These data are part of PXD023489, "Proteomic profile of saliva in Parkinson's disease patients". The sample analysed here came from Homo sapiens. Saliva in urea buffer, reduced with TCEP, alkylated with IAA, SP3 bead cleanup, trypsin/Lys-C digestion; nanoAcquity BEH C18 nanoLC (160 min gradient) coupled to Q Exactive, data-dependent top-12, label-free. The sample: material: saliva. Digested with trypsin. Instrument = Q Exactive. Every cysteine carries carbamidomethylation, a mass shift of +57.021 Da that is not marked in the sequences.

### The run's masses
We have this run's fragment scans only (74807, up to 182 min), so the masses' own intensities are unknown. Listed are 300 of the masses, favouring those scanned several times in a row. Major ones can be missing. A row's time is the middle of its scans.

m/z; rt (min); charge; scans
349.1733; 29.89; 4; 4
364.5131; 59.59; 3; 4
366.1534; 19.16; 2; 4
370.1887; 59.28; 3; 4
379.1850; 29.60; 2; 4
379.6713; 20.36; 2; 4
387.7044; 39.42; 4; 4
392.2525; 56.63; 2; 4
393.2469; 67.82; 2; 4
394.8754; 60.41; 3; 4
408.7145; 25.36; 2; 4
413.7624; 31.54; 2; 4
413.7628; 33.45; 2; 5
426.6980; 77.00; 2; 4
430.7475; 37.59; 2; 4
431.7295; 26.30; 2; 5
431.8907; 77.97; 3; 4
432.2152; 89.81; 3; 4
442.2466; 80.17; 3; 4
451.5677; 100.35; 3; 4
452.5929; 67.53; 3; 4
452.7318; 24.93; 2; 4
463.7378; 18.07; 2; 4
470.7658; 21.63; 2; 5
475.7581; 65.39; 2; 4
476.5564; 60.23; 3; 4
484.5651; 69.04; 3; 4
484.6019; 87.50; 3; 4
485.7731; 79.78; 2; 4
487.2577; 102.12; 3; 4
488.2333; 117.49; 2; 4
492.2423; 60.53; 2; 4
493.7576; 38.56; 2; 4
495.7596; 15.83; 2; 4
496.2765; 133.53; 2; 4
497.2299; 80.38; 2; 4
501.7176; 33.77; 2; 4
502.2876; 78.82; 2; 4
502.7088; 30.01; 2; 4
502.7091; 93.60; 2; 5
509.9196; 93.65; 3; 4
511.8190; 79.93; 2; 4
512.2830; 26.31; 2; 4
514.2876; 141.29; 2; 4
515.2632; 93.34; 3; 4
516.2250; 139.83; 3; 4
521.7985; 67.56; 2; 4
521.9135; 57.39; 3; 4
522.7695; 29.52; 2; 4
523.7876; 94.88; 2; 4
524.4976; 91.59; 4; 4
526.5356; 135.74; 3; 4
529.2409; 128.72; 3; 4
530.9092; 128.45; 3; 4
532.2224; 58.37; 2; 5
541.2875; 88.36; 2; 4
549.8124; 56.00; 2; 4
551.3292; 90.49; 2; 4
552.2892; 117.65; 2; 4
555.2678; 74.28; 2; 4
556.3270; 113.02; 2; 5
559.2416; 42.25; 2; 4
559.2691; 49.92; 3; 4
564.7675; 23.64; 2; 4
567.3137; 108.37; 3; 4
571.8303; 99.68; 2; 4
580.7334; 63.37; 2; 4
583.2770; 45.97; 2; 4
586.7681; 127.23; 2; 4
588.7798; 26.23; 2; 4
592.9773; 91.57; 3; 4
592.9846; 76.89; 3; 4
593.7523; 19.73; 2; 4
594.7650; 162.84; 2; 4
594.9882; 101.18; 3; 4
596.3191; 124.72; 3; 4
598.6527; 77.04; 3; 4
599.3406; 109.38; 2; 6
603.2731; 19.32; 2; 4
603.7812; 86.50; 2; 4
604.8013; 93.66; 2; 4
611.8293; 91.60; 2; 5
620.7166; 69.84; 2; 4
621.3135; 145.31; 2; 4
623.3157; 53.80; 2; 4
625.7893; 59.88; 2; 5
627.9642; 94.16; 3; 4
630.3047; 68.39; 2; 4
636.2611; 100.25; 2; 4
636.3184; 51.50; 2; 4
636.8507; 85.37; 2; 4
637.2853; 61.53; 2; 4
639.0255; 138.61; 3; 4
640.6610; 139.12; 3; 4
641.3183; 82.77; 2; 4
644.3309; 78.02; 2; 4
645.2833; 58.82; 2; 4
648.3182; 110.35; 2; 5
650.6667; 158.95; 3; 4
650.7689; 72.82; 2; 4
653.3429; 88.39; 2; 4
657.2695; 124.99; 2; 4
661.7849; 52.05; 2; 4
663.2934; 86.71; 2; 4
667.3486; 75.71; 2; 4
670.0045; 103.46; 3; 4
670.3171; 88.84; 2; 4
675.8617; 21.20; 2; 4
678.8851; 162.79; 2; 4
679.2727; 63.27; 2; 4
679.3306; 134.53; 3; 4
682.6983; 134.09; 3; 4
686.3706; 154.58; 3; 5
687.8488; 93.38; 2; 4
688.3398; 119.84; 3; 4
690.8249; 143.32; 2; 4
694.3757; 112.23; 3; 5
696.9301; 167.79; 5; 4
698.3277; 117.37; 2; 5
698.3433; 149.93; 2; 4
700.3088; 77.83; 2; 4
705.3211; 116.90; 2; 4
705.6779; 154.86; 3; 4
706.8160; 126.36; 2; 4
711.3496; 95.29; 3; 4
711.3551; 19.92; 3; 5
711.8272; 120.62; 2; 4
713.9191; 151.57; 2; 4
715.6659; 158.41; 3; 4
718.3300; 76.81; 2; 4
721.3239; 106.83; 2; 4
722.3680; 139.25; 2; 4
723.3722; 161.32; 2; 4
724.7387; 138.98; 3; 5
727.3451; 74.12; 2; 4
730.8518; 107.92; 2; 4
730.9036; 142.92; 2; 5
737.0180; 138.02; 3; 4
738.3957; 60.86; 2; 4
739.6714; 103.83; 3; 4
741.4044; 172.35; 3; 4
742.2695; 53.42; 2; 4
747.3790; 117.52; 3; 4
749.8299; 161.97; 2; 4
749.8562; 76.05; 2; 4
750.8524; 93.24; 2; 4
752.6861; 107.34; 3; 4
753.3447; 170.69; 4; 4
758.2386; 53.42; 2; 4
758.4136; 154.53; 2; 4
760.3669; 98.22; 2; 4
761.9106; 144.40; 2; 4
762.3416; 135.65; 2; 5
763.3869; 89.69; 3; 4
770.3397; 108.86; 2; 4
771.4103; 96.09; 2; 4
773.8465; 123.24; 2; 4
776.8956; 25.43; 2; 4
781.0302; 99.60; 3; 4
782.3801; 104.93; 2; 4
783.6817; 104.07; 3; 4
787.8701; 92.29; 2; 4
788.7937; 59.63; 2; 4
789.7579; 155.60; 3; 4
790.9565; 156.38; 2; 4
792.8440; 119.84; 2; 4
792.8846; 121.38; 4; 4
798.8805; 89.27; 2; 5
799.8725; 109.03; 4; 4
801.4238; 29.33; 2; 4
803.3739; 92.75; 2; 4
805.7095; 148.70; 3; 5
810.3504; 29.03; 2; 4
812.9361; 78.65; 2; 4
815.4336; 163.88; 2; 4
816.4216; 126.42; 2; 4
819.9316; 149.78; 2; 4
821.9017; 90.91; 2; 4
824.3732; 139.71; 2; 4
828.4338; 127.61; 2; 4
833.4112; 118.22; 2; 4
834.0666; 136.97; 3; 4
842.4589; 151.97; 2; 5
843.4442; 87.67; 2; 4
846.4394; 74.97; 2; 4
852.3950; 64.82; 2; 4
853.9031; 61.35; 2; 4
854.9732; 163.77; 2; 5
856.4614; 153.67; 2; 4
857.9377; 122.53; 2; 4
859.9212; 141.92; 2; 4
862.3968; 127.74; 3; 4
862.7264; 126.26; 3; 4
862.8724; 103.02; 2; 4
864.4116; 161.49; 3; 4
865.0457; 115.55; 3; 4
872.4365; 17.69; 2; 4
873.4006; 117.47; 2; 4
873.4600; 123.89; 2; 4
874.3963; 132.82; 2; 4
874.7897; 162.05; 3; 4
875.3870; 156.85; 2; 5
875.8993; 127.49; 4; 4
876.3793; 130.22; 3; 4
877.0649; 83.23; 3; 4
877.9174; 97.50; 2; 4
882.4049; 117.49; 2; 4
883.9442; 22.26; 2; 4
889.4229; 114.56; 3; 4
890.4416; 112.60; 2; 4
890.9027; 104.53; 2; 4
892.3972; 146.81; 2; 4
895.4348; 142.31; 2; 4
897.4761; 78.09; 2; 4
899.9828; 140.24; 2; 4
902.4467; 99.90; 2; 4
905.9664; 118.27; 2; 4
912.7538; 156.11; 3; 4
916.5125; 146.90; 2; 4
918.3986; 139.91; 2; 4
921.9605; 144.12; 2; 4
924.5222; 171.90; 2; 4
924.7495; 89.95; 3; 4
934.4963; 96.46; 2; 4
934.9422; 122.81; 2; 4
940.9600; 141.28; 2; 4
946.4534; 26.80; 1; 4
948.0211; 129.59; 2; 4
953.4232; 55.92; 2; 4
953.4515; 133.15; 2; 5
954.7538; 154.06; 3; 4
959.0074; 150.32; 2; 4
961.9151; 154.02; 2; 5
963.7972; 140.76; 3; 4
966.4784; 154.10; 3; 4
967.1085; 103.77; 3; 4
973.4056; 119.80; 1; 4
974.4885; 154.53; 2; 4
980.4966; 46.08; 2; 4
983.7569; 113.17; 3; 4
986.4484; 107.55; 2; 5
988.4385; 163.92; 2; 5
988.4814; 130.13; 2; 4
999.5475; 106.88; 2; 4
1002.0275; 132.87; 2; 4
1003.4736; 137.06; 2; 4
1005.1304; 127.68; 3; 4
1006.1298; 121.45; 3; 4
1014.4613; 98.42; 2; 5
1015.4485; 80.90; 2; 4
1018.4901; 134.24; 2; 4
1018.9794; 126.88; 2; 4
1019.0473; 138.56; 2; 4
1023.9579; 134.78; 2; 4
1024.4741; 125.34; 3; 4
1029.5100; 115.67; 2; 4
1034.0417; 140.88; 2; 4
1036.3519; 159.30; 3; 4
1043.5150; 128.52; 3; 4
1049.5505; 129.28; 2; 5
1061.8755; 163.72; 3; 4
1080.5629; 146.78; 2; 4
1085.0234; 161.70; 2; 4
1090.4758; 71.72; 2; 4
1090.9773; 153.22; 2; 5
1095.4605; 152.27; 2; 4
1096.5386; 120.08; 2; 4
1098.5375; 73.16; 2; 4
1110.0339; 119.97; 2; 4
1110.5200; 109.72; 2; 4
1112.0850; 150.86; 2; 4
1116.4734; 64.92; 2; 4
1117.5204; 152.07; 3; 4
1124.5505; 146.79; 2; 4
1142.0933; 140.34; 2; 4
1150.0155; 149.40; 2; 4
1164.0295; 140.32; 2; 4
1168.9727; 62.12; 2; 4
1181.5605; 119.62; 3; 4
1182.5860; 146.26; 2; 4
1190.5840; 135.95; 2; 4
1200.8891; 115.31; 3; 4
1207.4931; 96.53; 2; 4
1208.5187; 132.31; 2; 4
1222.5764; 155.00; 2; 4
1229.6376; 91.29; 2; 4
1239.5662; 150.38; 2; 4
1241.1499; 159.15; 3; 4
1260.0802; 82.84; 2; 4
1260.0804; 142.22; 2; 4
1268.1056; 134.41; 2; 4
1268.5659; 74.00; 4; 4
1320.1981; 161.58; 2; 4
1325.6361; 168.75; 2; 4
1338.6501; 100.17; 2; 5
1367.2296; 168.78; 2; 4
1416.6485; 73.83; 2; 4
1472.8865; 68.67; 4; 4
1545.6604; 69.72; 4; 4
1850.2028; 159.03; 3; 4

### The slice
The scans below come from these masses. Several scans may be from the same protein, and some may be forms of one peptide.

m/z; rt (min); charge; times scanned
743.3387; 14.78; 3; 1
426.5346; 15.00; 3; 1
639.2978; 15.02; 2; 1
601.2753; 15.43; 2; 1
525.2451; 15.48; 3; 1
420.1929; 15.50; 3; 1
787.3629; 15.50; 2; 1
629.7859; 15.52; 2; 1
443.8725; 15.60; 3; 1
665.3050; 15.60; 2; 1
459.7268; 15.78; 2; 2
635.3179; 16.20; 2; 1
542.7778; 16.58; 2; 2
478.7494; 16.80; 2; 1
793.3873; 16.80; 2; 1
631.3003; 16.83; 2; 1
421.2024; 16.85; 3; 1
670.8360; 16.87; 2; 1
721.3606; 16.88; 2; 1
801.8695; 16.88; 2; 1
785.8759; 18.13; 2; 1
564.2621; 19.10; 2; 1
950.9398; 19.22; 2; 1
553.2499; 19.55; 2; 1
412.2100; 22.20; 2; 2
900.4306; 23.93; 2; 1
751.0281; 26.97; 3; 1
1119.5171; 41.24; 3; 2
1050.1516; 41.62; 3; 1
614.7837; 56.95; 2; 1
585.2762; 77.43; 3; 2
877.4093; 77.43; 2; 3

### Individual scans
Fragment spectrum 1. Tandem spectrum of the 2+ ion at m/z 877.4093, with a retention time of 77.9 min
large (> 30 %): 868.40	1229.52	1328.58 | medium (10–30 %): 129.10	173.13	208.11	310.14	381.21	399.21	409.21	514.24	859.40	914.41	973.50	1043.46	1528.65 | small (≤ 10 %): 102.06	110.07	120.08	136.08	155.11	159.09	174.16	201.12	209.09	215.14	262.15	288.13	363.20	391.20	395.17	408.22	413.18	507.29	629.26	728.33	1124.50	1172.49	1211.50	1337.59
Hits: {"QPTVVGEEWVDDHSR": "99%"}
Source protein: Cornulin (CRNN, Q9UBG3)
Annotation: 262.15 -> y2, 399.21 -> y3, 514.24 -> y4, 629.26 -> y5, 728.33 -> y6, 914.41 -> y7, 1043.46 -> y8, 1172.49 -> y9, 1229.52 -> y10, 1328.58 -> y11, 1211.50 -> y10-18, 208.11 -> b2-18, 209.09 -> b2-17, 310.14 -> b3-17, 408.22 -> b4-18, 409.21 -> b4-17, 507.29 -> b5-18, 868.40 -> prec-18^2+, 173.13 -> int. TV-28, 201.12 -> int. TV, 102.06 -> immonium E, 110.07 -> immonium H

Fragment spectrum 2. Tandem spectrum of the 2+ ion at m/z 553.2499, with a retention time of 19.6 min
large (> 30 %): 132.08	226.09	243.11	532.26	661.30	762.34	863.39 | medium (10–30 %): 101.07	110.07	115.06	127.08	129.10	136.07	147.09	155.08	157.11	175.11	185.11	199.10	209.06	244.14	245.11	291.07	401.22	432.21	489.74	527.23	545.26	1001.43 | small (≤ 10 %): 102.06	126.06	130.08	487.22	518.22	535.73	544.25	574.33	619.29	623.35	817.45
Hits: {"NQTTEMRPE": "99%"}
Source protein: Cornulin (CRNN, Q9UBG3)
Annotation: 245.11 -> y2, 401.22 -> y3, 532.26 -> y4, 661.30 -> y5, 762.34 -> y6, 863.39 -> y7, 243.11 -> b2, 487.22 -> y8-18^2+, 544.25 -> prec-18^2+, 101.07 -> immonium Q, 102.06 -> immonium E

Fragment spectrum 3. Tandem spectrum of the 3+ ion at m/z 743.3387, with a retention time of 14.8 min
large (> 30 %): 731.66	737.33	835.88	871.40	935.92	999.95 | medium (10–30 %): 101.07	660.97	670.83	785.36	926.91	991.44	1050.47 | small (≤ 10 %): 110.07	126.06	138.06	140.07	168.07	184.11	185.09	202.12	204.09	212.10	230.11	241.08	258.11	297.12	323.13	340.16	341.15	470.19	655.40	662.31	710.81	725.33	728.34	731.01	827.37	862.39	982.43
Hits: {"QTQEATNDQNRGTETHGQGR": "90%"}
Source protein: Cornulin (CRNN, Q9UBG3)
Annotation: 670.83 -> y12^2+, 728.34 -> y13^2+, 785.36 -> y14^2+, 835.88 -> y15^2+, 871.40 -> y16^2+, 935.92 -> y17^2+, 999.95 -> y18^2+, 1050.47 -> y19^2+, 230.11 -> b2, 662.31 -> y12-17^2+, 827.37 -> y15-17^2+, 862.39 -> y16-18^2+, 926.91 -> y17-18^2+, 991.44 -> y18-17^2+, 212.10 -> b2-18, 340.16 -> b3-18, 341.15 -> b3-17, 470.19 -> b4-17, 101.07 -> a1, 202.12 -> a2, 737.33 -> prec-18^3+, 258.11 -> int. QE, 110.07 -> immonium H

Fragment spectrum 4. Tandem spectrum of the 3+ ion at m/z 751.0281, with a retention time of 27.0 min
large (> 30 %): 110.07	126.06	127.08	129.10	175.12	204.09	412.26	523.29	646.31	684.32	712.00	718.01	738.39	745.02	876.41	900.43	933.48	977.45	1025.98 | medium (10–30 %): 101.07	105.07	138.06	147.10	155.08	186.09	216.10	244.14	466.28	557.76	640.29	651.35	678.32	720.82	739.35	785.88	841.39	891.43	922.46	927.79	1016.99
Hits: {"VTGGHTQIQAGSHTETVEQDR": "90%"}
Source protein: Cornulin (CRNN, Q9UBG3)
Annotation: 175.12 -> y1, 646.31 -> y5, 876.41 -> y7, 977.45 -> y8, 557.76 -> y9^2+, 785.88 -> y14^2+, 900.43 -> y16^2+, 1025.98 -> y19^2+, 684.32 -> y19^3+, 718.01 -> y20^3+, 922.46 -> b9, 720.82 -> y13-17^2+, 841.39 -> y15-17^2+, 891.43 -> y16-18^2+, 1016.99 -> y19-18^2+, 745.02 -> prec-18^3+, 216.10 -> int. TGG, 101.07 -> immonium Q, 110.07 -> immonium H

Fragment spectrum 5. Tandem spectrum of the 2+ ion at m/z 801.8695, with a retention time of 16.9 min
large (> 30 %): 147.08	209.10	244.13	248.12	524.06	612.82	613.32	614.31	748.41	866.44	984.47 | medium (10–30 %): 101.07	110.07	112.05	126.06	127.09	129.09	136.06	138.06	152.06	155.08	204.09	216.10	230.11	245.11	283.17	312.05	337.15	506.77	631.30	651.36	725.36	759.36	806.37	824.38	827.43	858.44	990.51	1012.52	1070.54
Hits: {"AHQTGETVTGSGTQTQ": "60%"}
Source protein: Cornulin (CRNN, Q9UBG3), if the peptide is right
Annotation: 248.12 -> y2, 209.10 -> b2, 824.38 -> b8, 230.11 -> y2-18, 806.37 -> b8-18, 101.07 -> immonium Q, 110.07 -> immonium H

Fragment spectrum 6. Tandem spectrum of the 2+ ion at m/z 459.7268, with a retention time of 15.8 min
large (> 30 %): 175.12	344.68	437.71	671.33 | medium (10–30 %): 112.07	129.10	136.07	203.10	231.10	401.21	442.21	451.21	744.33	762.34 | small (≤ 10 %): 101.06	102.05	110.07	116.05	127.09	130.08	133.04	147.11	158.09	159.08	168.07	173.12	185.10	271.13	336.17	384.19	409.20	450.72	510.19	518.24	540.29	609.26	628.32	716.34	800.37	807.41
Hits: {"TEMRPER": "95%"}
Source protein: Cornulin (CRNN, Q9UBG3)
Annotation: 175.12 -> y1, 401.21 -> y3, 344.68 -> y5^2+, 409.20 -> y6^2+, 231.10 -> b2, 518.24 -> b4, 744.33 -> b6, 158.09 -> y1-17, 384.19 -> y3-17, 540.29 -> y4-17, 671.33 -> y5-17, 336.17 -> y5-17^2+, 800.37 -> y6-17, 203.10 -> a2, 716.34 -> a6, 450.72 -> prec-18^2+, 451.21 -> prec-17^2+

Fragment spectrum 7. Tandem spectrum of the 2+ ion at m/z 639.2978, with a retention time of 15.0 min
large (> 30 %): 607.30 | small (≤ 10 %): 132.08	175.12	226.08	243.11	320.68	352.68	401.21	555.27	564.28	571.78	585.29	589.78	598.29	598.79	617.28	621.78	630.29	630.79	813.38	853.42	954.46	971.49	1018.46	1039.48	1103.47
Relative to scan 6, the neutral mass is about 359.14 Da heavier. Shared peaks include scan 6's y1 and y3. Moved by the same mass: that scan's b6 to 1103.47 (b9 here).
Hits: {"NQTTEM[Oxidation]RPER": "90%"}
Source protein: Cornulin (CRNN, Q9UBG3)
Annotation: 175.12 -> y1, 401.21 -> y3, 352.68 -> y5^2+, 243.11 -> b2, 1103.47 -> b9, 320.68 -> y5-64^2+, 971.49 -> y8-64, 1018.46 -> y8-17, 226.08 -> b2-17, 813.38 -> b7-64, 1039.48 -> b9-64, 607.30 -> prec-64^2+, 630.29 -> prec-18^2+, 630.79 -> prec-17^2+

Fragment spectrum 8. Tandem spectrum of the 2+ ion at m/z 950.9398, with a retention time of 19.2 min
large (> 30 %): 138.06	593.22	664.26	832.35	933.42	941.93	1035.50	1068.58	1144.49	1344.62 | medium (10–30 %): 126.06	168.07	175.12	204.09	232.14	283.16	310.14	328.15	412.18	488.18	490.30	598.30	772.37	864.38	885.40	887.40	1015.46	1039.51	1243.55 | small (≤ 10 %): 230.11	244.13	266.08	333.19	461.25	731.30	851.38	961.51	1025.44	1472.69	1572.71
Hits: {"QAGATQTVEQDSSHQTGR": "99%"}
Source protein: Cornulin (CRNN, Q9UBG3)
Annotation: 175.12 -> y1, 232.14 -> y2, 333.19 -> y3, 461.25 -> y4, 598.30 -> y5, 772.37 -> y7, 887.40 -> y8, 1015.46 -> y9, 1144.49 -> y10, 1243.55 -> y11, 1344.62 -> y12, 1472.69 -> y13, 412.18 -> b5-17, 941.93 -> prec-18^2+, 230.11 -> int. GAT

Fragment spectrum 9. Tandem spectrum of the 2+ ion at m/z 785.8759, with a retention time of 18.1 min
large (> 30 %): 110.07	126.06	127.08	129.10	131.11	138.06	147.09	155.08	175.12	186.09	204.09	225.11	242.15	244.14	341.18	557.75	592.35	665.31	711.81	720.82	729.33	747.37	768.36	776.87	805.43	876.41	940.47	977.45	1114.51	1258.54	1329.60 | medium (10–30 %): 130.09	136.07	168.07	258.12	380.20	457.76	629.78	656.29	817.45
Relative to scan 4, this peptide measures about 680.33 Da lighter. The peaks in common include scan 4's y1, y7, y8 and y9^2+.
Hits: {"IQAGSHTETVEQDR": "99%"}
Source protein: Cornulin (CRNN, Q9UBG3)
Annotation: 175.12 -> y1, 747.37 -> y6, 876.41 -> y7, 977.45 -> y8, 1114.51 -> y9, 557.75 -> y9^2+, 1258.54 -> y11, 629.78 -> y11^2+, 1329.60 -> y12, 665.31 -> y12^2+, 729.33 -> y13^2+, 242.15 -> b2, 656.29 -> y12-18^2+, 720.82 -> y13-17^2+, 776.87 -> prec-18^2+, 110.07 -> immonium H

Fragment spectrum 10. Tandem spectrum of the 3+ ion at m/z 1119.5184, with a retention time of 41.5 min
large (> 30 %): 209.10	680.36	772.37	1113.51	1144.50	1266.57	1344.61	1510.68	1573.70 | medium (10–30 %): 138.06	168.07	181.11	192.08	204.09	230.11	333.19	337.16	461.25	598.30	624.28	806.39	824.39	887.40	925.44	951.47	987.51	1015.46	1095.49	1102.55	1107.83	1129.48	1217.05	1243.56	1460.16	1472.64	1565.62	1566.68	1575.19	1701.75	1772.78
Against scan 8, this peptide measures about 1455.67 Da heavier. Shared peaks include that scan's y4, y5, y7, y8, y9, y10, y11 and y12.
Hits: {"AHQTGETVTGSGTQTQAGATQTVEQDSSHQTGR": "99%"}
Source protein: Cornulin (CRNN, Q9UBG3)
Annotation: 333.19 -> y3, 461.25 -> y4, 598.30 -> y5, 772.37 -> y7, 887.40 -> y8, 1015.46 -> y9, 1144.50 -> y10, 1243.56 -> y11, 1344.61 -> y12, 1573.70 -> y14, 1701.75 -> y16, 1460.16 -> y29^2+, 1510.68 -> y30^2+, 209.10 -> b2, 337.16 -> b3, 624.28 -> b6, 824.39 -> b8, 925.44 -> b9, 806.39 -> b8-18, 181.11 -> a2, 1113.51 -> prec-18^3+, 230.11 -> int. QT

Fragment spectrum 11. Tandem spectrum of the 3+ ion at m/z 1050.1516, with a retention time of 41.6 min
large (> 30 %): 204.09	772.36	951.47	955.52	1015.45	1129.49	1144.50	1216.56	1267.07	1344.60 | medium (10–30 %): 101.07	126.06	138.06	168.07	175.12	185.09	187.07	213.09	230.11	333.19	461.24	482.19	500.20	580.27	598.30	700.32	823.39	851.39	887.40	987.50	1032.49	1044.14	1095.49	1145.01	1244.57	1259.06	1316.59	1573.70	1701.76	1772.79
Relative to scan 10, this peptide measures about 208.10 Da lighter. The peaks in common include scan 10's y5, y7, y8, y9, y10, y12, y14 and y16.
Hits: {"QTGETVTGSGTQTQAGATQTVEQDSSHQTGR": "99%"}
Source protein: Cornulin (CRNN, Q9UBG3)
Annotation: 175.12 -> y1, 333.19 -> y3, 461.24 -> y4, 598.30 -> y5, 772.36 -> y7, 887.40 -> y8, 1015.45 -> y9, 1144.50 -> y10, 1344.60 -> y12, 1573.70 -> y14, 1701.76 -> y16, 851.39 -> y16^2+, 1772.79 -> y17, 1216.56 -> y24^2+, 1267.07 -> y25^2+, 1316.59 -> y26^2+, 230.11 -> b2, 213.09 -> b2-17, 500.20 -> b5-17, 700.32 -> b7-17, 1129.49 -> b12-18, 101.07 -> a1, 1044.14 -> prec-18^3+, 187.07 -> int. GE

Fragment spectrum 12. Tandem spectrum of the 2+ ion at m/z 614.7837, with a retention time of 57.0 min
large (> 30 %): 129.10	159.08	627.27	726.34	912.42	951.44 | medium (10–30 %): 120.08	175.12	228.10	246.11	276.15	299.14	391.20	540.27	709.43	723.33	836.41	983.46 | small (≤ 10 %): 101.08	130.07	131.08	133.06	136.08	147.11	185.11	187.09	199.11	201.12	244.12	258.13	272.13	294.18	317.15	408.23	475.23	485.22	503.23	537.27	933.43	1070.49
Hits: {"TGSAWVSSYDR": "99%"}
Source protein: Cornulin (CRNN, Q9UBG3)
Annotation: 175.12 -> y1, 627.27 -> y5, 726.34 -> y6, 912.42 -> y7, 983.46 -> y8, 1070.49 -> y9, 246.11 -> b3, 317.15 -> b4, 503.23 -> b5, 228.10 -> b3-18, 299.14 -> b4-18, 485.22 -> b5-18, 131.08 -> a2, 475.23 -> a5, 136.08 -> immonium Y

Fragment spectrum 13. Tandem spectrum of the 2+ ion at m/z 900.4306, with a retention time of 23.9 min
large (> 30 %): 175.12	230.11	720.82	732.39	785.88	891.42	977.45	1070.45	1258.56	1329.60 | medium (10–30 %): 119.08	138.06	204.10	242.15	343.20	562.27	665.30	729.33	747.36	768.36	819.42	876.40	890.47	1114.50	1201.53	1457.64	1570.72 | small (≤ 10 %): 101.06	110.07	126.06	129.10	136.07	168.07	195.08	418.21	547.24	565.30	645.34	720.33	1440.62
Compared with scan 9, the neutral mass is about 229.11 Da heavier. Recurring here: scan 9's y6, y7, y8, y9, y11, y12, y12^2+ and y13^2+.
Hits: {"TQIQAGSHTETVEQDR": "99%"}
Source protein: Cornulin (CRNN, Q9UBG3)
Annotation: 175.12 -> y1, 418.21 -> y3, 547.24 -> y4, 747.36 -> y6, 876.40 -> y7, 977.45 -> y8, 1114.50 -> y9, 1201.53 -> y10, 1258.56 -> y11, 1329.60 -> y12, 665.30 -> y12^2+, 1457.64 -> y13, 729.33 -> y13^2+, 1570.72 -> y14, 785.88 -> y14^2+, 230.11 -> b2, 343.20 -> b3, 1440.62 -> y13-17, 720.33 -> y13-18^2+, 720.82 -> y13-17^2+, 891.42 -> prec-18^2+, 242.15 -> int. QI, 110.07 -> immonium H

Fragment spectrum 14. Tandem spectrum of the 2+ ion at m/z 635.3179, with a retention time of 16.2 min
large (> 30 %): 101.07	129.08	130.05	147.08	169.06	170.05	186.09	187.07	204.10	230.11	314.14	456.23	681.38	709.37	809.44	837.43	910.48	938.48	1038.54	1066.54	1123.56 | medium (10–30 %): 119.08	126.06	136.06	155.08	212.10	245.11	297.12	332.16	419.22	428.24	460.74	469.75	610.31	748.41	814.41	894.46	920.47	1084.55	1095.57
Hits: {"GQNRPGVQTQGQ": "99%"}
Source protein: Cornulin (CRNN, Q9UBG3)
Annotation: 147.08 -> y1, 204.10 -> y2, 332.16 -> y3, 814.41 -> y8, 1084.55 -> y10, 186.09 -> b2, 456.23 -> b4, 610.31 -> b6, 709.37 -> b7, 837.43 -> b8, 419.22 -> b8^2+, 938.48 -> b9, 469.75 -> b9^2+, 1066.54 -> b10, 1123.56 -> b11, 187.07 -> y2-17, 314.14 -> y3-18, 169.06 -> b2-17, 920.47 -> b9-18, 460.74 -> b9-18^2+, 428.24 -> a4, 681.38 -> a7, 809.44 -> a8, 910.48 -> a9, 1038.54 -> a10, 1095.57 -> a11, 155.08 -> int. PG, 212.10 -> int. QT-18, 230.11 -> int. QT, 101.07 -> immonium Q

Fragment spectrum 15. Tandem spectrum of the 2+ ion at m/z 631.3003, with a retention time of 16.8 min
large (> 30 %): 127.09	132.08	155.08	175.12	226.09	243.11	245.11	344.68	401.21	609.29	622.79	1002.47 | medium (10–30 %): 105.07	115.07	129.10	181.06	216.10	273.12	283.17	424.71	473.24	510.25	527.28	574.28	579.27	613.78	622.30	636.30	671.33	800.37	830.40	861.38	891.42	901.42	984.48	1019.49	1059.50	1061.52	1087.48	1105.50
Relative to scan 7, this peptide measures about 16.00 Da lighter. Recurring here: scan 7's b2, y1 and y3. Shifted by that mass, divided by the ion's charge: that scan's b9 to 1087.48, y5^2+ to 344.68.
Hits: {"NQTTEMRPER": "99%"}
Source protein: Cornulin (CRNN, Q9UBG3)
Annotation: 175.12 -> y1, 401.21 -> y3, 344.68 -> y5^2+, 1019.49 -> y8, 510.25 -> y8^2+, 574.28 -> y9^2+, 243.11 -> b2, 861.38 -> b7, 1087.48 -> b9, 671.33 -> y5-17, 800.37 -> y6-17, 901.42 -> y7-17, 1002.47 -> y8-17, 1059.50 -> a9, 622.30 -> prec-18^2+, 622.79 -> prec-17^2+

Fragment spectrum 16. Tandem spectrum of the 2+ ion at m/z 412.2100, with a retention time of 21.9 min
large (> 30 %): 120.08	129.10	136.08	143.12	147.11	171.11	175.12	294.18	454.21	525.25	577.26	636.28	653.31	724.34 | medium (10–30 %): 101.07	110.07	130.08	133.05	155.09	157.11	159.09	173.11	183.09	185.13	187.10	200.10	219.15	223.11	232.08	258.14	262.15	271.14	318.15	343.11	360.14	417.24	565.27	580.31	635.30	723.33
Hits: {"VAQACFK": "99%"}
Source protein: Cornulin (CRNN, Q9UBG3)
Annotation: 294.18 -> y2, 454.21 -> y3, 525.25 -> y4, 653.31 -> y5, 724.34 -> y6, 171.11 -> b2, 636.28 -> y5-17, 143.12 -> a2, 200.10 -> int. AQ, 271.14 -> int. AQA, 120.08 -> immonium F

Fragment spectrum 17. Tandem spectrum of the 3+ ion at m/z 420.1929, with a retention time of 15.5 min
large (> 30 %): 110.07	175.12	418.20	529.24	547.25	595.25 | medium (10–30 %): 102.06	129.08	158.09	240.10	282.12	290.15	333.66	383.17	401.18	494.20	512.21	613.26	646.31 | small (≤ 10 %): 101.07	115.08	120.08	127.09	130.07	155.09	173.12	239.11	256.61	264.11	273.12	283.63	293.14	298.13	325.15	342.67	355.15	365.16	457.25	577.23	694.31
Relative to scan 13, the neutral mass is about 541.29 Da lighter. Recurring here: that scan's y1, y3 and y4.
Hits: {"GSHTETVEQDR": "99%"}
Source protein: Cornulin (CRNN, Q9UBG3)
Annotation: 175.12 -> y1, 290.15 -> y2, 418.20 -> y3, 547.25 -> y4, 646.31 -> y5, 282.12 -> b3, 383.17 -> b4, 512.21 -> b5, 256.61 -> b5^2+, 613.26 -> b6, 273.12 -> y2-17, 401.18 -> y3-17, 529.24 -> y4-18, 264.11 -> b3-18, 365.16 -> b4-18, 494.20 -> b5-18, 595.25 -> b6-18, 298.13 -> b6-18^2+, 694.31 -> b7-18, 239.11 -> int. HT, 102.06 -> immonium E, 110.07 -> immonium H

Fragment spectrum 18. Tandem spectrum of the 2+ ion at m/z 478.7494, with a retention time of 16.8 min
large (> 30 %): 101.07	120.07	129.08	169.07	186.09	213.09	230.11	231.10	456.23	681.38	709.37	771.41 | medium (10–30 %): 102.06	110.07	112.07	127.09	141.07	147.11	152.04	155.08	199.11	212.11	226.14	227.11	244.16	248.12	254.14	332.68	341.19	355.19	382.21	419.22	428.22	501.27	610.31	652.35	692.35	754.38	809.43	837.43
Compared with scan 14, the neutral mass is about 313.14 Da lighter. Recurring here: scan 14's b2, b4, b6, b7, b8 and b8^2+. Shifted by that mass: that scan's y8 to 501.27 (y5 here), y10 to 771.41 (y7 here).
Hits: {"GQNRPGVQT": "98%"}
Source protein: Cornulin (CRNN, Q9UBG3)
Annotation: 248.12 -> y2, 501.27 -> y5, 771.41 -> y7, 186.09 -> b2, 456.23 -> b4, 610.31 -> b6, 709.37 -> b7, 355.19 -> b7^2+, 837.43 -> b8, 419.22 -> b8^2+, 102.06 -> y1-18, 230.11 -> y2-18, 231.10 -> y2-17, 754.38 -> y7-17, 692.35 -> b7-17, 681.38 -> a7, 809.43 -> a8, 127.09 -> int. PG-28, 155.08 -> int. PG, 382.21 -> int. PGVQ, 101.07 -> immonium Q

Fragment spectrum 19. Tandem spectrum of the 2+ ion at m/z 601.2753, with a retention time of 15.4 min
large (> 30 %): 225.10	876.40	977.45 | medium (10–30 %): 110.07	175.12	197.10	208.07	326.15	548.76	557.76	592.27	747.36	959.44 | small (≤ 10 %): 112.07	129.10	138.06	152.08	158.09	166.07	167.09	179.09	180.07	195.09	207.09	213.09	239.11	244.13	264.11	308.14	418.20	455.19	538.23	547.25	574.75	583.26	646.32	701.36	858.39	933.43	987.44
Compared with scan 17, this peptide measures about 57.02 Da lighter. Shared peaks include scan 17's y1, y3, y4 and y5. Moved by the same mass: that scan's b3 to 225.10 (b2 here), b4 to 326.15 (b3 here), b5 to 455.19 (b4 here).
Hits: {"SHTETVEQDR": "99%"}
Source protein: Cornulin (CRNN, Q9UBG3)
Annotation: 175.12 -> y1, 418.20 -> y3, 547.25 -> y4, 646.32 -> y5, 747.36 -> y6, 876.40 -> y7, 977.45 -> y8, 557.76 -> y9^2+, 225.10 -> b2, 326.15 -> b3, 455.19 -> b4, 858.39 -> y7-18, 959.44 -> y8-18, 548.76 -> y9-18^2+, 207.09 -> b2-18, 308.14 -> b3-18, 538.23 -> b5-18, 197.10 -> a2, 592.27 -> prec-18^2+, 239.11 -> int. HT, 110.07 -> immonium H

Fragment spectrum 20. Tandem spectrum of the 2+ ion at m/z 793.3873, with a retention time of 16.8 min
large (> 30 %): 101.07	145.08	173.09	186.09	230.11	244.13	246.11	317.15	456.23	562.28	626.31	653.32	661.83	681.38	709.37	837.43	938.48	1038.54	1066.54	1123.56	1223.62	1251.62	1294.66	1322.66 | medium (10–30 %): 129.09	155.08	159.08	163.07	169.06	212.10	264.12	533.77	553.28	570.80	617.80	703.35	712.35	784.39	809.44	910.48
Relative to scan 14, the neutral mass is about 316.14 Da heavier. Recurring here: that scan's b2, b4, b7, b8, b9, b10 and b11.
Hits: {"GQNRPGVQTQGQATGS": "99%"}
Source protein: Cornulin (CRNN, Q9UBG3)
Annotation: 163.07 -> y2, 264.12 -> y3, 186.09 -> b2, 456.23 -> b4, 709.37 -> b7, 837.43 -> b8, 938.48 -> b9, 1066.54 -> b10, 533.77 -> b10^2+, 1123.56 -> b11, 562.28 -> b11^2+, 1251.62 -> b12, 626.31 -> b12^2+, 1322.66 -> b13, 661.83 -> b13^2+, 712.35 -> b14^2+, 246.11 -> y3-18, 317.15 -> y4-18, 169.06 -> b2-17, 617.80 -> b12-17^2+, 653.32 -> b13-17^2+, 703.35 -> b14-18^2+, 681.38 -> a7, 809.44 -> a8, 910.48 -> a9, 1038.54 -> a10, 1223.62 -> a12, 1294.66 -> a13, 784.39 -> prec-18^2+, 155.08 -> int. PG, 159.08 -> int. TG, 173.09 -> int. AT, 101.07 -> immonium Q

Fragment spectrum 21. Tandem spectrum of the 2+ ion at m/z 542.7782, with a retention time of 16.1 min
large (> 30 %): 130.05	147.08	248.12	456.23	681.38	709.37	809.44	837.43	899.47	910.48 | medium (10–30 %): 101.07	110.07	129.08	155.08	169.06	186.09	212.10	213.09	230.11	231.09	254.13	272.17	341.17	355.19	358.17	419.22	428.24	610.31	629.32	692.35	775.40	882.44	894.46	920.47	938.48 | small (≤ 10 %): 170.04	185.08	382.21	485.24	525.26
Relative to scan 18, the neutral mass is about 128.06 Da heavier. The peaks in common include that scan's b2, b4, b6, b7, b7^2+, b8 and b8^2+. Shifted by that mass: that scan's y5 to 629.32 (y6 here), y7 to 899.47 (y8 here).
Hits: {"GQNRPGVQTQ": "99%"}
Source protein: Cornulin (CRNN, Q9UBG3)
Annotation: 147.08 -> y1, 248.12 -> y2, 629.32 -> y6, 899.47 -> y8, 186.09 -> b2, 456.23 -> b4, 610.31 -> b6, 709.37 -> b7, 355.19 -> b7^2+, 837.43 -> b8, 419.22 -> b8^2+, 938.48 -> b9, 230.11 -> y2-18, 358.17 -> y3-18, 882.44 -> y8-17, 169.06 -> b2-17, 692.35 -> b7-17, 920.47 -> b9-18, 428.24 -> a4, 681.38 -> a7, 809.44 -> a8, 910.48 -> a9, 382.21 -> int. PGVQ, 101.07 -> immonium Q

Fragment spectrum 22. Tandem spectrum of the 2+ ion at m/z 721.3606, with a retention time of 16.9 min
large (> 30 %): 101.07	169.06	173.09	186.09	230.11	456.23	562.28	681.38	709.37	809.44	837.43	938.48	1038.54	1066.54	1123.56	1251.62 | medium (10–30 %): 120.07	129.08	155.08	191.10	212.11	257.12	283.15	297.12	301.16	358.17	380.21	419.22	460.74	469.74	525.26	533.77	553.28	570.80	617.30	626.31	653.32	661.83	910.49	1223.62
Against scan 20, this peptide measures about 144.05 Da lighter. Recurring here: scan 20's b9, b10, b10^2+, b11, b11^2+, b12, b12^2+ and b13^2+. Moved by the same mass: scan 20's y3 to 120.07 (y1 here).
Hits: {"GQNRPGVQTQGQAT": "99%"}
Source protein: Cornulin (CRNN, Q9UBG3)
Annotation: 120.07 -> y1, 191.10 -> y2, 186.09 -> b2, 456.23 -> b4, 709.37 -> b7, 837.43 -> b8, 419.22 -> b8^2+, 938.48 -> b9, 469.74 -> b9^2+, 1066.54 -> b10, 533.77 -> b10^2+, 1123.56 -> b11, 562.28 -> b11^2+, 1251.62 -> b12, 626.31 -> b12^2+, 661.83 -> b13^2+, 173.09 -> y2-18, 358.17 -> y4-18, 169.06 -> b2-17, 460.74 -> b9-18^2+, 525.26 -> b10-17^2+, 617.30 -> b12-18^2+, 653.32 -> b13-17^2+, 681.38 -> a7, 809.44 -> a8, 910.49 -> a9, 1038.54 -> a10, 1223.62 -> a12, 155.08 -> int. PG, 230.11 -> int. QT, 257.12 -> int. GQA, 101.07 -> immonium Q

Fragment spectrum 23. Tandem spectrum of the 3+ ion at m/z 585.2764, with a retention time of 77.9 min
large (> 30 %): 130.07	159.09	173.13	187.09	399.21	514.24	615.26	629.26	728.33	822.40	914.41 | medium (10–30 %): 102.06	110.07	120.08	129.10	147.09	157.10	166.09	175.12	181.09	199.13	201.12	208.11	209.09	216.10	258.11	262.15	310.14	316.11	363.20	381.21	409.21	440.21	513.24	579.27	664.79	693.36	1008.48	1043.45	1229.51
Same neutral mass as scan 1, in a different charge state and at about the same time. Recurring here: that scan's y3, y4, y5, y6, y7, y8 and y10.
Hits: {"QPTVVGEEWVDDHSR": "99%"}
Source protein: Cornulin (CRNN, Q9UBG3)
Annotation: 175.12 -> y1, 399.21 -> y3, 514.24 -> y4, 629.26 -> y5, 728.33 -> y6, 914.41 -> y7, 1043.45 -> y8, 1229.51 -> y10, 615.26 -> y10^2+, 664.79 -> y11^2+, 208.11 -> b2-18, 310.14 -> b3-17, 409.21 -> b4-17, 693.36 -> b7-18, 822.40 -> b8-18, 1008.48 -> b9-18, 579.27 -> prec-18^3+, 316.11 -> int. GEE, 102.06 -> immonium E, 110.07 -> immonium H, 159.09 -> immonium W

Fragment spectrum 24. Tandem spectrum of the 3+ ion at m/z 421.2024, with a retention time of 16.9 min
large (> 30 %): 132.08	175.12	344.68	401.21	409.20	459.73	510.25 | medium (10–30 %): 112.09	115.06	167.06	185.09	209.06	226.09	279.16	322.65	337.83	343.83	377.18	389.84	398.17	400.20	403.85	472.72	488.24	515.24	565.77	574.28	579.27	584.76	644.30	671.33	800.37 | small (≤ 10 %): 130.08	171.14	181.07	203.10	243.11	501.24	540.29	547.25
Same neutral mass as scan 15, in a different charge state and at about the same time. The peaks in common include scan 15's b2, y1, y3, y5^2+, y8^2+ and y9^2+.
Hits: {"NQTTEMRPER": "99%"}
Source protein: Cornulin (CRNN, Q9UBG3)
Annotation: 175.12 -> y1, 401.21 -> y3, 279.16 -> y4^2+, 344.68 -> y5^2+, 409.20 -> y6^2+, 459.73 -> y7^2+, 510.25 -> y8^2+, 574.28 -> y9^2+, 243.11 -> b2, 540.29 -> y4-17, 671.33 -> y5-17, 800.37 -> y6-17, 400.20 -> y6-18^2+, 501.24 -> y8-18^2+, 565.77 -> y9-17^2+, 185.09 -> int. TT-18, 203.10 -> int. TT, 112.09 -> immonium R-17

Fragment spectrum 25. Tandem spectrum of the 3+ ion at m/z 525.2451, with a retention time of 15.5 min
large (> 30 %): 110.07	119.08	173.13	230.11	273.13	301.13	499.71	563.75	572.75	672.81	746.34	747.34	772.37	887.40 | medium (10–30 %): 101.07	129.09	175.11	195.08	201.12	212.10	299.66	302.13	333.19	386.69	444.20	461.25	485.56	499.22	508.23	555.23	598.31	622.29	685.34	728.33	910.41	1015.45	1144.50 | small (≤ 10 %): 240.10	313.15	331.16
Relative to scan 8, this peptide measures about 327.15 Da lighter. Shared peaks include scan 8's y3, y4, y5, y7, y8, y9 and y10.
Hits: {"TQTVEQDSSHQTGR": "99%"}
Source protein: Cornulin (CRNN, Q9UBG3)
Annotation: 333.19 -> y3, 461.25 -> y4, 598.31 -> y5, 299.66 -> y5^2+, 685.34 -> y6, 772.37 -> y7, 386.69 -> y7^2+, 887.40 -> y8, 444.20 -> y8^2+, 1015.45 -> y9, 508.23 -> y9^2+, 1144.50 -> y10, 572.75 -> y10^2+, 622.29 -> y11^2+, 672.81 -> y12^2+, 230.11 -> b2, 499.22 -> y9-18^2+, 563.75 -> y10-18^2+, 728.33 -> y13-17^2+, 212.10 -> b2-18, 313.15 -> b3-18, 173.13 -> int. TV-28, 201.12 -> int. TV, 101.07 -> immonium Q, 110.07 -> immonium H

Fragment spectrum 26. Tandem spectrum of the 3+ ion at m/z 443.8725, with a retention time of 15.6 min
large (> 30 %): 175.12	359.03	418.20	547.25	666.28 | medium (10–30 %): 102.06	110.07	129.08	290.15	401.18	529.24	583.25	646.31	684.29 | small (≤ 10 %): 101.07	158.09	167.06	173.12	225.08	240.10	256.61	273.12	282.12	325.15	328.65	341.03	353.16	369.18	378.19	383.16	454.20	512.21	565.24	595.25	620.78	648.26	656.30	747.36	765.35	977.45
Against scan 17, the neutral mass is about 71.04 Da heavier. The peaks in common include scan 17's y1, y2, y3, y4 and y5. Moved by the same mass: that scan's b3 to 353.16 (b4 here), b4 to 454.20 (b5 here), b5 to 583.25 (b6 here), b6 to 684.29 (b7 here).
Hits: {"AGSHTETVEQDR": "99%"}
Source protein: Cornulin (CRNN, Q9UBG3)
Annotation: 175.12 -> y1, 290.15 -> y2, 418.20 -> y3, 547.25 -> y4, 646.31 -> y5, 747.36 -> y6, 977.45 -> y8, 353.16 -> b4, 454.20 -> b5, 583.25 -> b6, 684.29 -> b7, 273.12 -> y2-17, 401.18 -> y3-17, 529.24 -> y4-18, 620.78 -> y11-18^2+, 565.24 -> b6-18, 666.28 -> b7-18, 765.35 -> b8-18, 101.07 -> a2, 656.30 -> a7, 282.12 -> int. GSH, 383.16 -> int. GSHT, 102.06 -> immonium E, 110.07 -> immonium H

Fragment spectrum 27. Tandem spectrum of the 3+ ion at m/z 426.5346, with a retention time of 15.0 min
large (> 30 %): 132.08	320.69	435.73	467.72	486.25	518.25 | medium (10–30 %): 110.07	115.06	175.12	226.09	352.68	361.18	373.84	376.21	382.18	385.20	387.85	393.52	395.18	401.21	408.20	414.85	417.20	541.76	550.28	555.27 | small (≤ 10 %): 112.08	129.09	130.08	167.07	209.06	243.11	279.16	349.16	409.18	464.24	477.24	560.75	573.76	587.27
Same neutral mass as scan 7, in a different charge state and at about the same time. Shared peaks include scan 7's b2, y1, y3 and y5^2+.
Hits: {"NQTTEM[Oxidation]RPER": "99%"}
Source protein: Cornulin (CRNN, Q9UBG3)
Annotation: 175.12 -> y1, 401.21 -> y3, 279.16 -> y4^2+, 352.68 -> y5^2+, 417.20 -> y6^2+, 467.72 -> y7^2+, 518.25 -> y8^2+, 243.11 -> b2, 385.20 -> y6-64^2+, 408.20 -> y6-18^2+, 435.73 -> y7-64^2+, 486.25 -> y8-64^2+, 573.76 -> y9-17^2+, 226.09 -> b2-17

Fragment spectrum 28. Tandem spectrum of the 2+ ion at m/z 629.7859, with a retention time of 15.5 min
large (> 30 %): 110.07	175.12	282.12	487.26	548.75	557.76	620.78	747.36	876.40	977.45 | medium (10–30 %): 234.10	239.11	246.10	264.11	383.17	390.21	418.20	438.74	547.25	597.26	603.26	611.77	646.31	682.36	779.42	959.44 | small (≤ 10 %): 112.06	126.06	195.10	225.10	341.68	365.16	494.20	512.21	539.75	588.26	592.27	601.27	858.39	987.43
The same neutral mass as scan 17, in a different charge state and at about the same time. The peaks in common include that scan's b3, b4, b5, y1, y3, y4 and y5.
Hits: {"GSHTETVEQDR": "99%"}
Source protein: Cornulin (CRNN, Q9UBG3)
Annotation: 175.12 -> y1, 418.20 -> y3, 547.25 -> y4, 646.31 -> y5, 747.36 -> y6, 876.40 -> y7, 977.45 -> y8, 557.76 -> y9^2+, 601.27 -> y10^2+, 282.12 -> b3, 383.17 -> b4, 512.21 -> b5, 858.39 -> y7-18, 959.44 -> y8-18, 548.75 -> y9-18^2+, 592.27 -> y10-18^2+, 264.11 -> b3-18, 365.16 -> b4-18, 494.20 -> b5-18, 620.78 -> prec-18^2+, 225.10 -> int. SH, 239.11 -> int. HT, 110.07 -> immonium H

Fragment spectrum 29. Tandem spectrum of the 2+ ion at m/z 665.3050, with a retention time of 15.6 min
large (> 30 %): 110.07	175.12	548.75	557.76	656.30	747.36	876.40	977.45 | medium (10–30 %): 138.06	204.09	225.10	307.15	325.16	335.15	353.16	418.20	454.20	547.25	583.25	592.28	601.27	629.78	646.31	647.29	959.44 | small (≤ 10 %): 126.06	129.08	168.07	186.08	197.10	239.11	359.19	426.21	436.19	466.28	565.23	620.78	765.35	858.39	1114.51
Same neutral mass as scan 26, in a different charge state and at about the same time. Shared peaks include scan 26's b5, b6, y1, y3, y4, y5, y6 and y8.
Hits: {"AGSHTETVEQDR": "99%"}
Source protein: Cornulin (CRNN, Q9UBG3)
Annotation: 175.12 -> y1, 418.20 -> y3, 547.25 -> y4, 646.31 -> y5, 747.36 -> y6, 876.40 -> y7, 977.45 -> y8, 1114.51 -> y9, 557.76 -> y9^2+, 601.27 -> y10^2+, 629.78 -> y11^2+, 353.16 -> b4, 454.20 -> b5, 583.25 -> b6, 858.39 -> y7-18, 959.44 -> y8-18, 548.75 -> y9-18^2+, 592.28 -> y10-18^2+, 620.78 -> y11-18^2+, 335.15 -> b4-18, 436.19 -> b5-18, 565.23 -> b6-18, 765.35 -> b8-18, 325.16 -> a4, 426.21 -> a5, 656.30 -> prec-18^2+, 197.10 -> int. SH-28, 225.10 -> int. SH, 239.11 -> int. HT, 110.07 -> immonium H

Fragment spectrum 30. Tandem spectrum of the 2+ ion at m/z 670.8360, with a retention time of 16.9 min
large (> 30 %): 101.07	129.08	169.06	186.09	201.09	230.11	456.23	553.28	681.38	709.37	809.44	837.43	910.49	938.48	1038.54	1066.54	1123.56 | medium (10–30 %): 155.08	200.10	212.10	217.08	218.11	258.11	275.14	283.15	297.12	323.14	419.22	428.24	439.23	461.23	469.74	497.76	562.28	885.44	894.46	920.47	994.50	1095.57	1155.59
Relative to scan 14, this peptide measures about 71.04 Da heavier. Recurring here: scan 14's b4, b7, b8, b8^2+, b9, b9^2+, b10 and b11. Moved by the same mass: scan 14's y1 to 218.11 (y2 here), y2 to 275.14 (y3 here), y8 to 885.44 (y9 here), y10 to 1155.59 (y11 here).
Hits: {"GQNRPGVQTQGQA": "99%"}
Source protein: Cornulin (CRNN, Q9UBG3)
Annotation: 218.11 -> y2, 275.14 -> y3, 885.44 -> y9, 1155.59 -> y11, 186.09 -> b2, 456.23 -> b4, 553.28 -> b5, 709.37 -> b7, 837.43 -> b8, 419.22 -> b8^2+, 938.48 -> b9, 469.74 -> b9^2+, 1066.54 -> b10, 1123.56 -> b11, 562.28 -> b11^2+, 200.10 -> y2-18, 201.09 -> y2-17, 258.11 -> y3-17, 169.06 -> b2-17, 920.47 -> b9-18, 461.23 -> b9-17^2+, 428.24 -> a4, 681.38 -> a7, 809.44 -> a8, 910.49 -> a9, 1038.54 -> a10, 1095.57 -> a11, 155.08 -> int. PG, 212.10 -> int. QT-18, 230.11 -> int. QT, 101.07 -> immonium Q

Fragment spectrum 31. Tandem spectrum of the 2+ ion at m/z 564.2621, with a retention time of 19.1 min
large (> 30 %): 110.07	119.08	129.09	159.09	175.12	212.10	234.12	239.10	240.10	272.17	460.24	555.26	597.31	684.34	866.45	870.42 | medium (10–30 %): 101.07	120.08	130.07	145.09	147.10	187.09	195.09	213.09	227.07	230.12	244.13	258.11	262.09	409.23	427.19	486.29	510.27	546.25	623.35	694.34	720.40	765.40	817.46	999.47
Hits: {"QEWSSTHPR": "90%"}
Source protein: Cornulin (CRNN, Q9UBG3)
Annotation: 175.12 -> y1, 272.17 -> y2, 409.23 -> y3, 510.27 -> y4, 597.31 -> y5, 684.34 -> y6, 870.42 -> y7, 999.47 -> y8, 258.11 -> b2, 240.10 -> b2-18, 101.07 -> a1, 230.12 -> a2, 555.26 -> prec-18^2+, 110.07 -> immonium H, 159.09 -> immonium W

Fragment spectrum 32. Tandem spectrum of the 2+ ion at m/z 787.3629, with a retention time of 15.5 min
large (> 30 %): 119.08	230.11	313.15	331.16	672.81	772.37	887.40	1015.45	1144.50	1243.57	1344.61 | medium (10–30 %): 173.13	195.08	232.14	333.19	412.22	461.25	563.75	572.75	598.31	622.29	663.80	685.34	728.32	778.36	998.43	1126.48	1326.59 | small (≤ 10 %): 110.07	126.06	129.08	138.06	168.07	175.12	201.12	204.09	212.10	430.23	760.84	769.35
The same neutral mass as scan 25, at another charge and at about the same time. Shared peaks include scan 25's y6, y7, y8, y9, y10, y10^2+, y11^2+ and y12^2+.
Hits: {"TQTVEQDSSHQTGR": "99%"}
Source protein: Cornulin (CRNN, Q9UBG3)
Annotation: 175.12 -> y1, 232.14 -> y2, 333.19 -> y3, 461.25 -> y4, 598.31 -> y5, 685.34 -> y6, 772.37 -> y7, 887.40 -> y8, 1015.45 -> y9, 1144.50 -> y10, 572.75 -> y10^2+, 1243.57 -> y11, 622.29 -> y11^2+, 1344.61 -> y12, 672.81 -> y12^2+, 230.11 -> b2, 331.16 -> b3, 430.23 -> b4, 998.43 -> y9-17, 1126.48 -> y10-18, 563.75 -> y10-18^2+, 1326.59 -> y12-18, 663.80 -> y12-18^2+, 728.32 -> y13-17^2+, 212.10 -> b2-18, 313.15 -> b3-18, 412.22 -> b4-18, 778.36 -> prec-18^2+, 173.13 -> int. TV-28, 201.12 -> int. TV, 110.07 -> immonium H

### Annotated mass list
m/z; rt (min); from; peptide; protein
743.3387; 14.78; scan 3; QTQEATNDQNRGTETHGQGR; CRNN
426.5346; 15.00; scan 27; NQTTEM[Oxidation]RPER; CRNN
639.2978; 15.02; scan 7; NQTTEM[Oxidation]RPER; CRNN
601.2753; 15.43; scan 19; SHTETVEQDR; CRNN
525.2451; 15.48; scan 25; TQTVEQDSSHQTGR; CRNN
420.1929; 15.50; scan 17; GSHTETVEQDR; CRNN
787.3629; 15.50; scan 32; TQTVEQDSSHQTGR; CRNN
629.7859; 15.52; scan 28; GSHTETVEQDR; CRNN
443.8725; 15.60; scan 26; AGSHTETVEQDR; CRNN
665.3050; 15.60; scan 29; AGSHTETVEQDR; CRNN
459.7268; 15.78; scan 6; TEMRPER; CRNN
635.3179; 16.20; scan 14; GQNRPGVQTQGQ; CRNN
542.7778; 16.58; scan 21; GQNRPGVQTQ; CRNN
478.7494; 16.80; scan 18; GQNRPGVQT; CRNN
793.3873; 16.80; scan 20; GQNRPGVQTQGQATGS; CRNN
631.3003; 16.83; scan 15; NQTTEMRPER; CRNN
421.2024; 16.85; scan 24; NQTTEMRPER; CRNN
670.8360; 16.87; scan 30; GQNRPGVQTQGQA; CRNN
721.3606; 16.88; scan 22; GQNRPGVQTQGQAT; CRNN
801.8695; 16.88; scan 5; AHQTGETVTGSGTQTQ (uncertain); CRNN, if the peptide is right
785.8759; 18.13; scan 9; IQAGSHTETVEQDR; CRNN
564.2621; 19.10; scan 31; QEWSSTHPR; CRNN
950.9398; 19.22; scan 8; QAGATQTVEQDSSHQTGR; CRNN
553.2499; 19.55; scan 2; NQTTEMRPE; CRNN
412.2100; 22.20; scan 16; VAQACFK; CRNN
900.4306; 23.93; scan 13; TQIQAGSHTETVEQDR; CRNN
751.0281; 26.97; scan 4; VTGGHTQIQAGSHTETVEQDR; CRNN
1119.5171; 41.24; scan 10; AHQTGETVTGSGTQTQAGATQTVEQDSSHQTGR; CRNN
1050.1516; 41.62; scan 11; QTGETVTGSGTQTQAGATQTVEQDSSHQTGR; CRNN
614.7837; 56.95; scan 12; TGSAWVSSYDR; CRNN
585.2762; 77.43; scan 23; QPTVVGEEWVDDHSR; CRNN
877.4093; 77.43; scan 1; QPTVVGEEWVDDHSR; CRNN

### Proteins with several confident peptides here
- Scans 1, 2, 3, 4, 6, 7, 8, 9, 10, 11, 12, 13, 14, 15, 16, 17, 18, 19, 20, 21, 22, 23, 24, 25, 26, 27, 28, 29, 30, 31 and 32: 24 peptides of Cornulin (CRNN, Q9UBG3). These scans cover residues 81-87, 146-169, 201-210, 220-252, 256-275, 342-362, 415-423 and 434-448 of its 495 residues. Scan 5 may belong here too.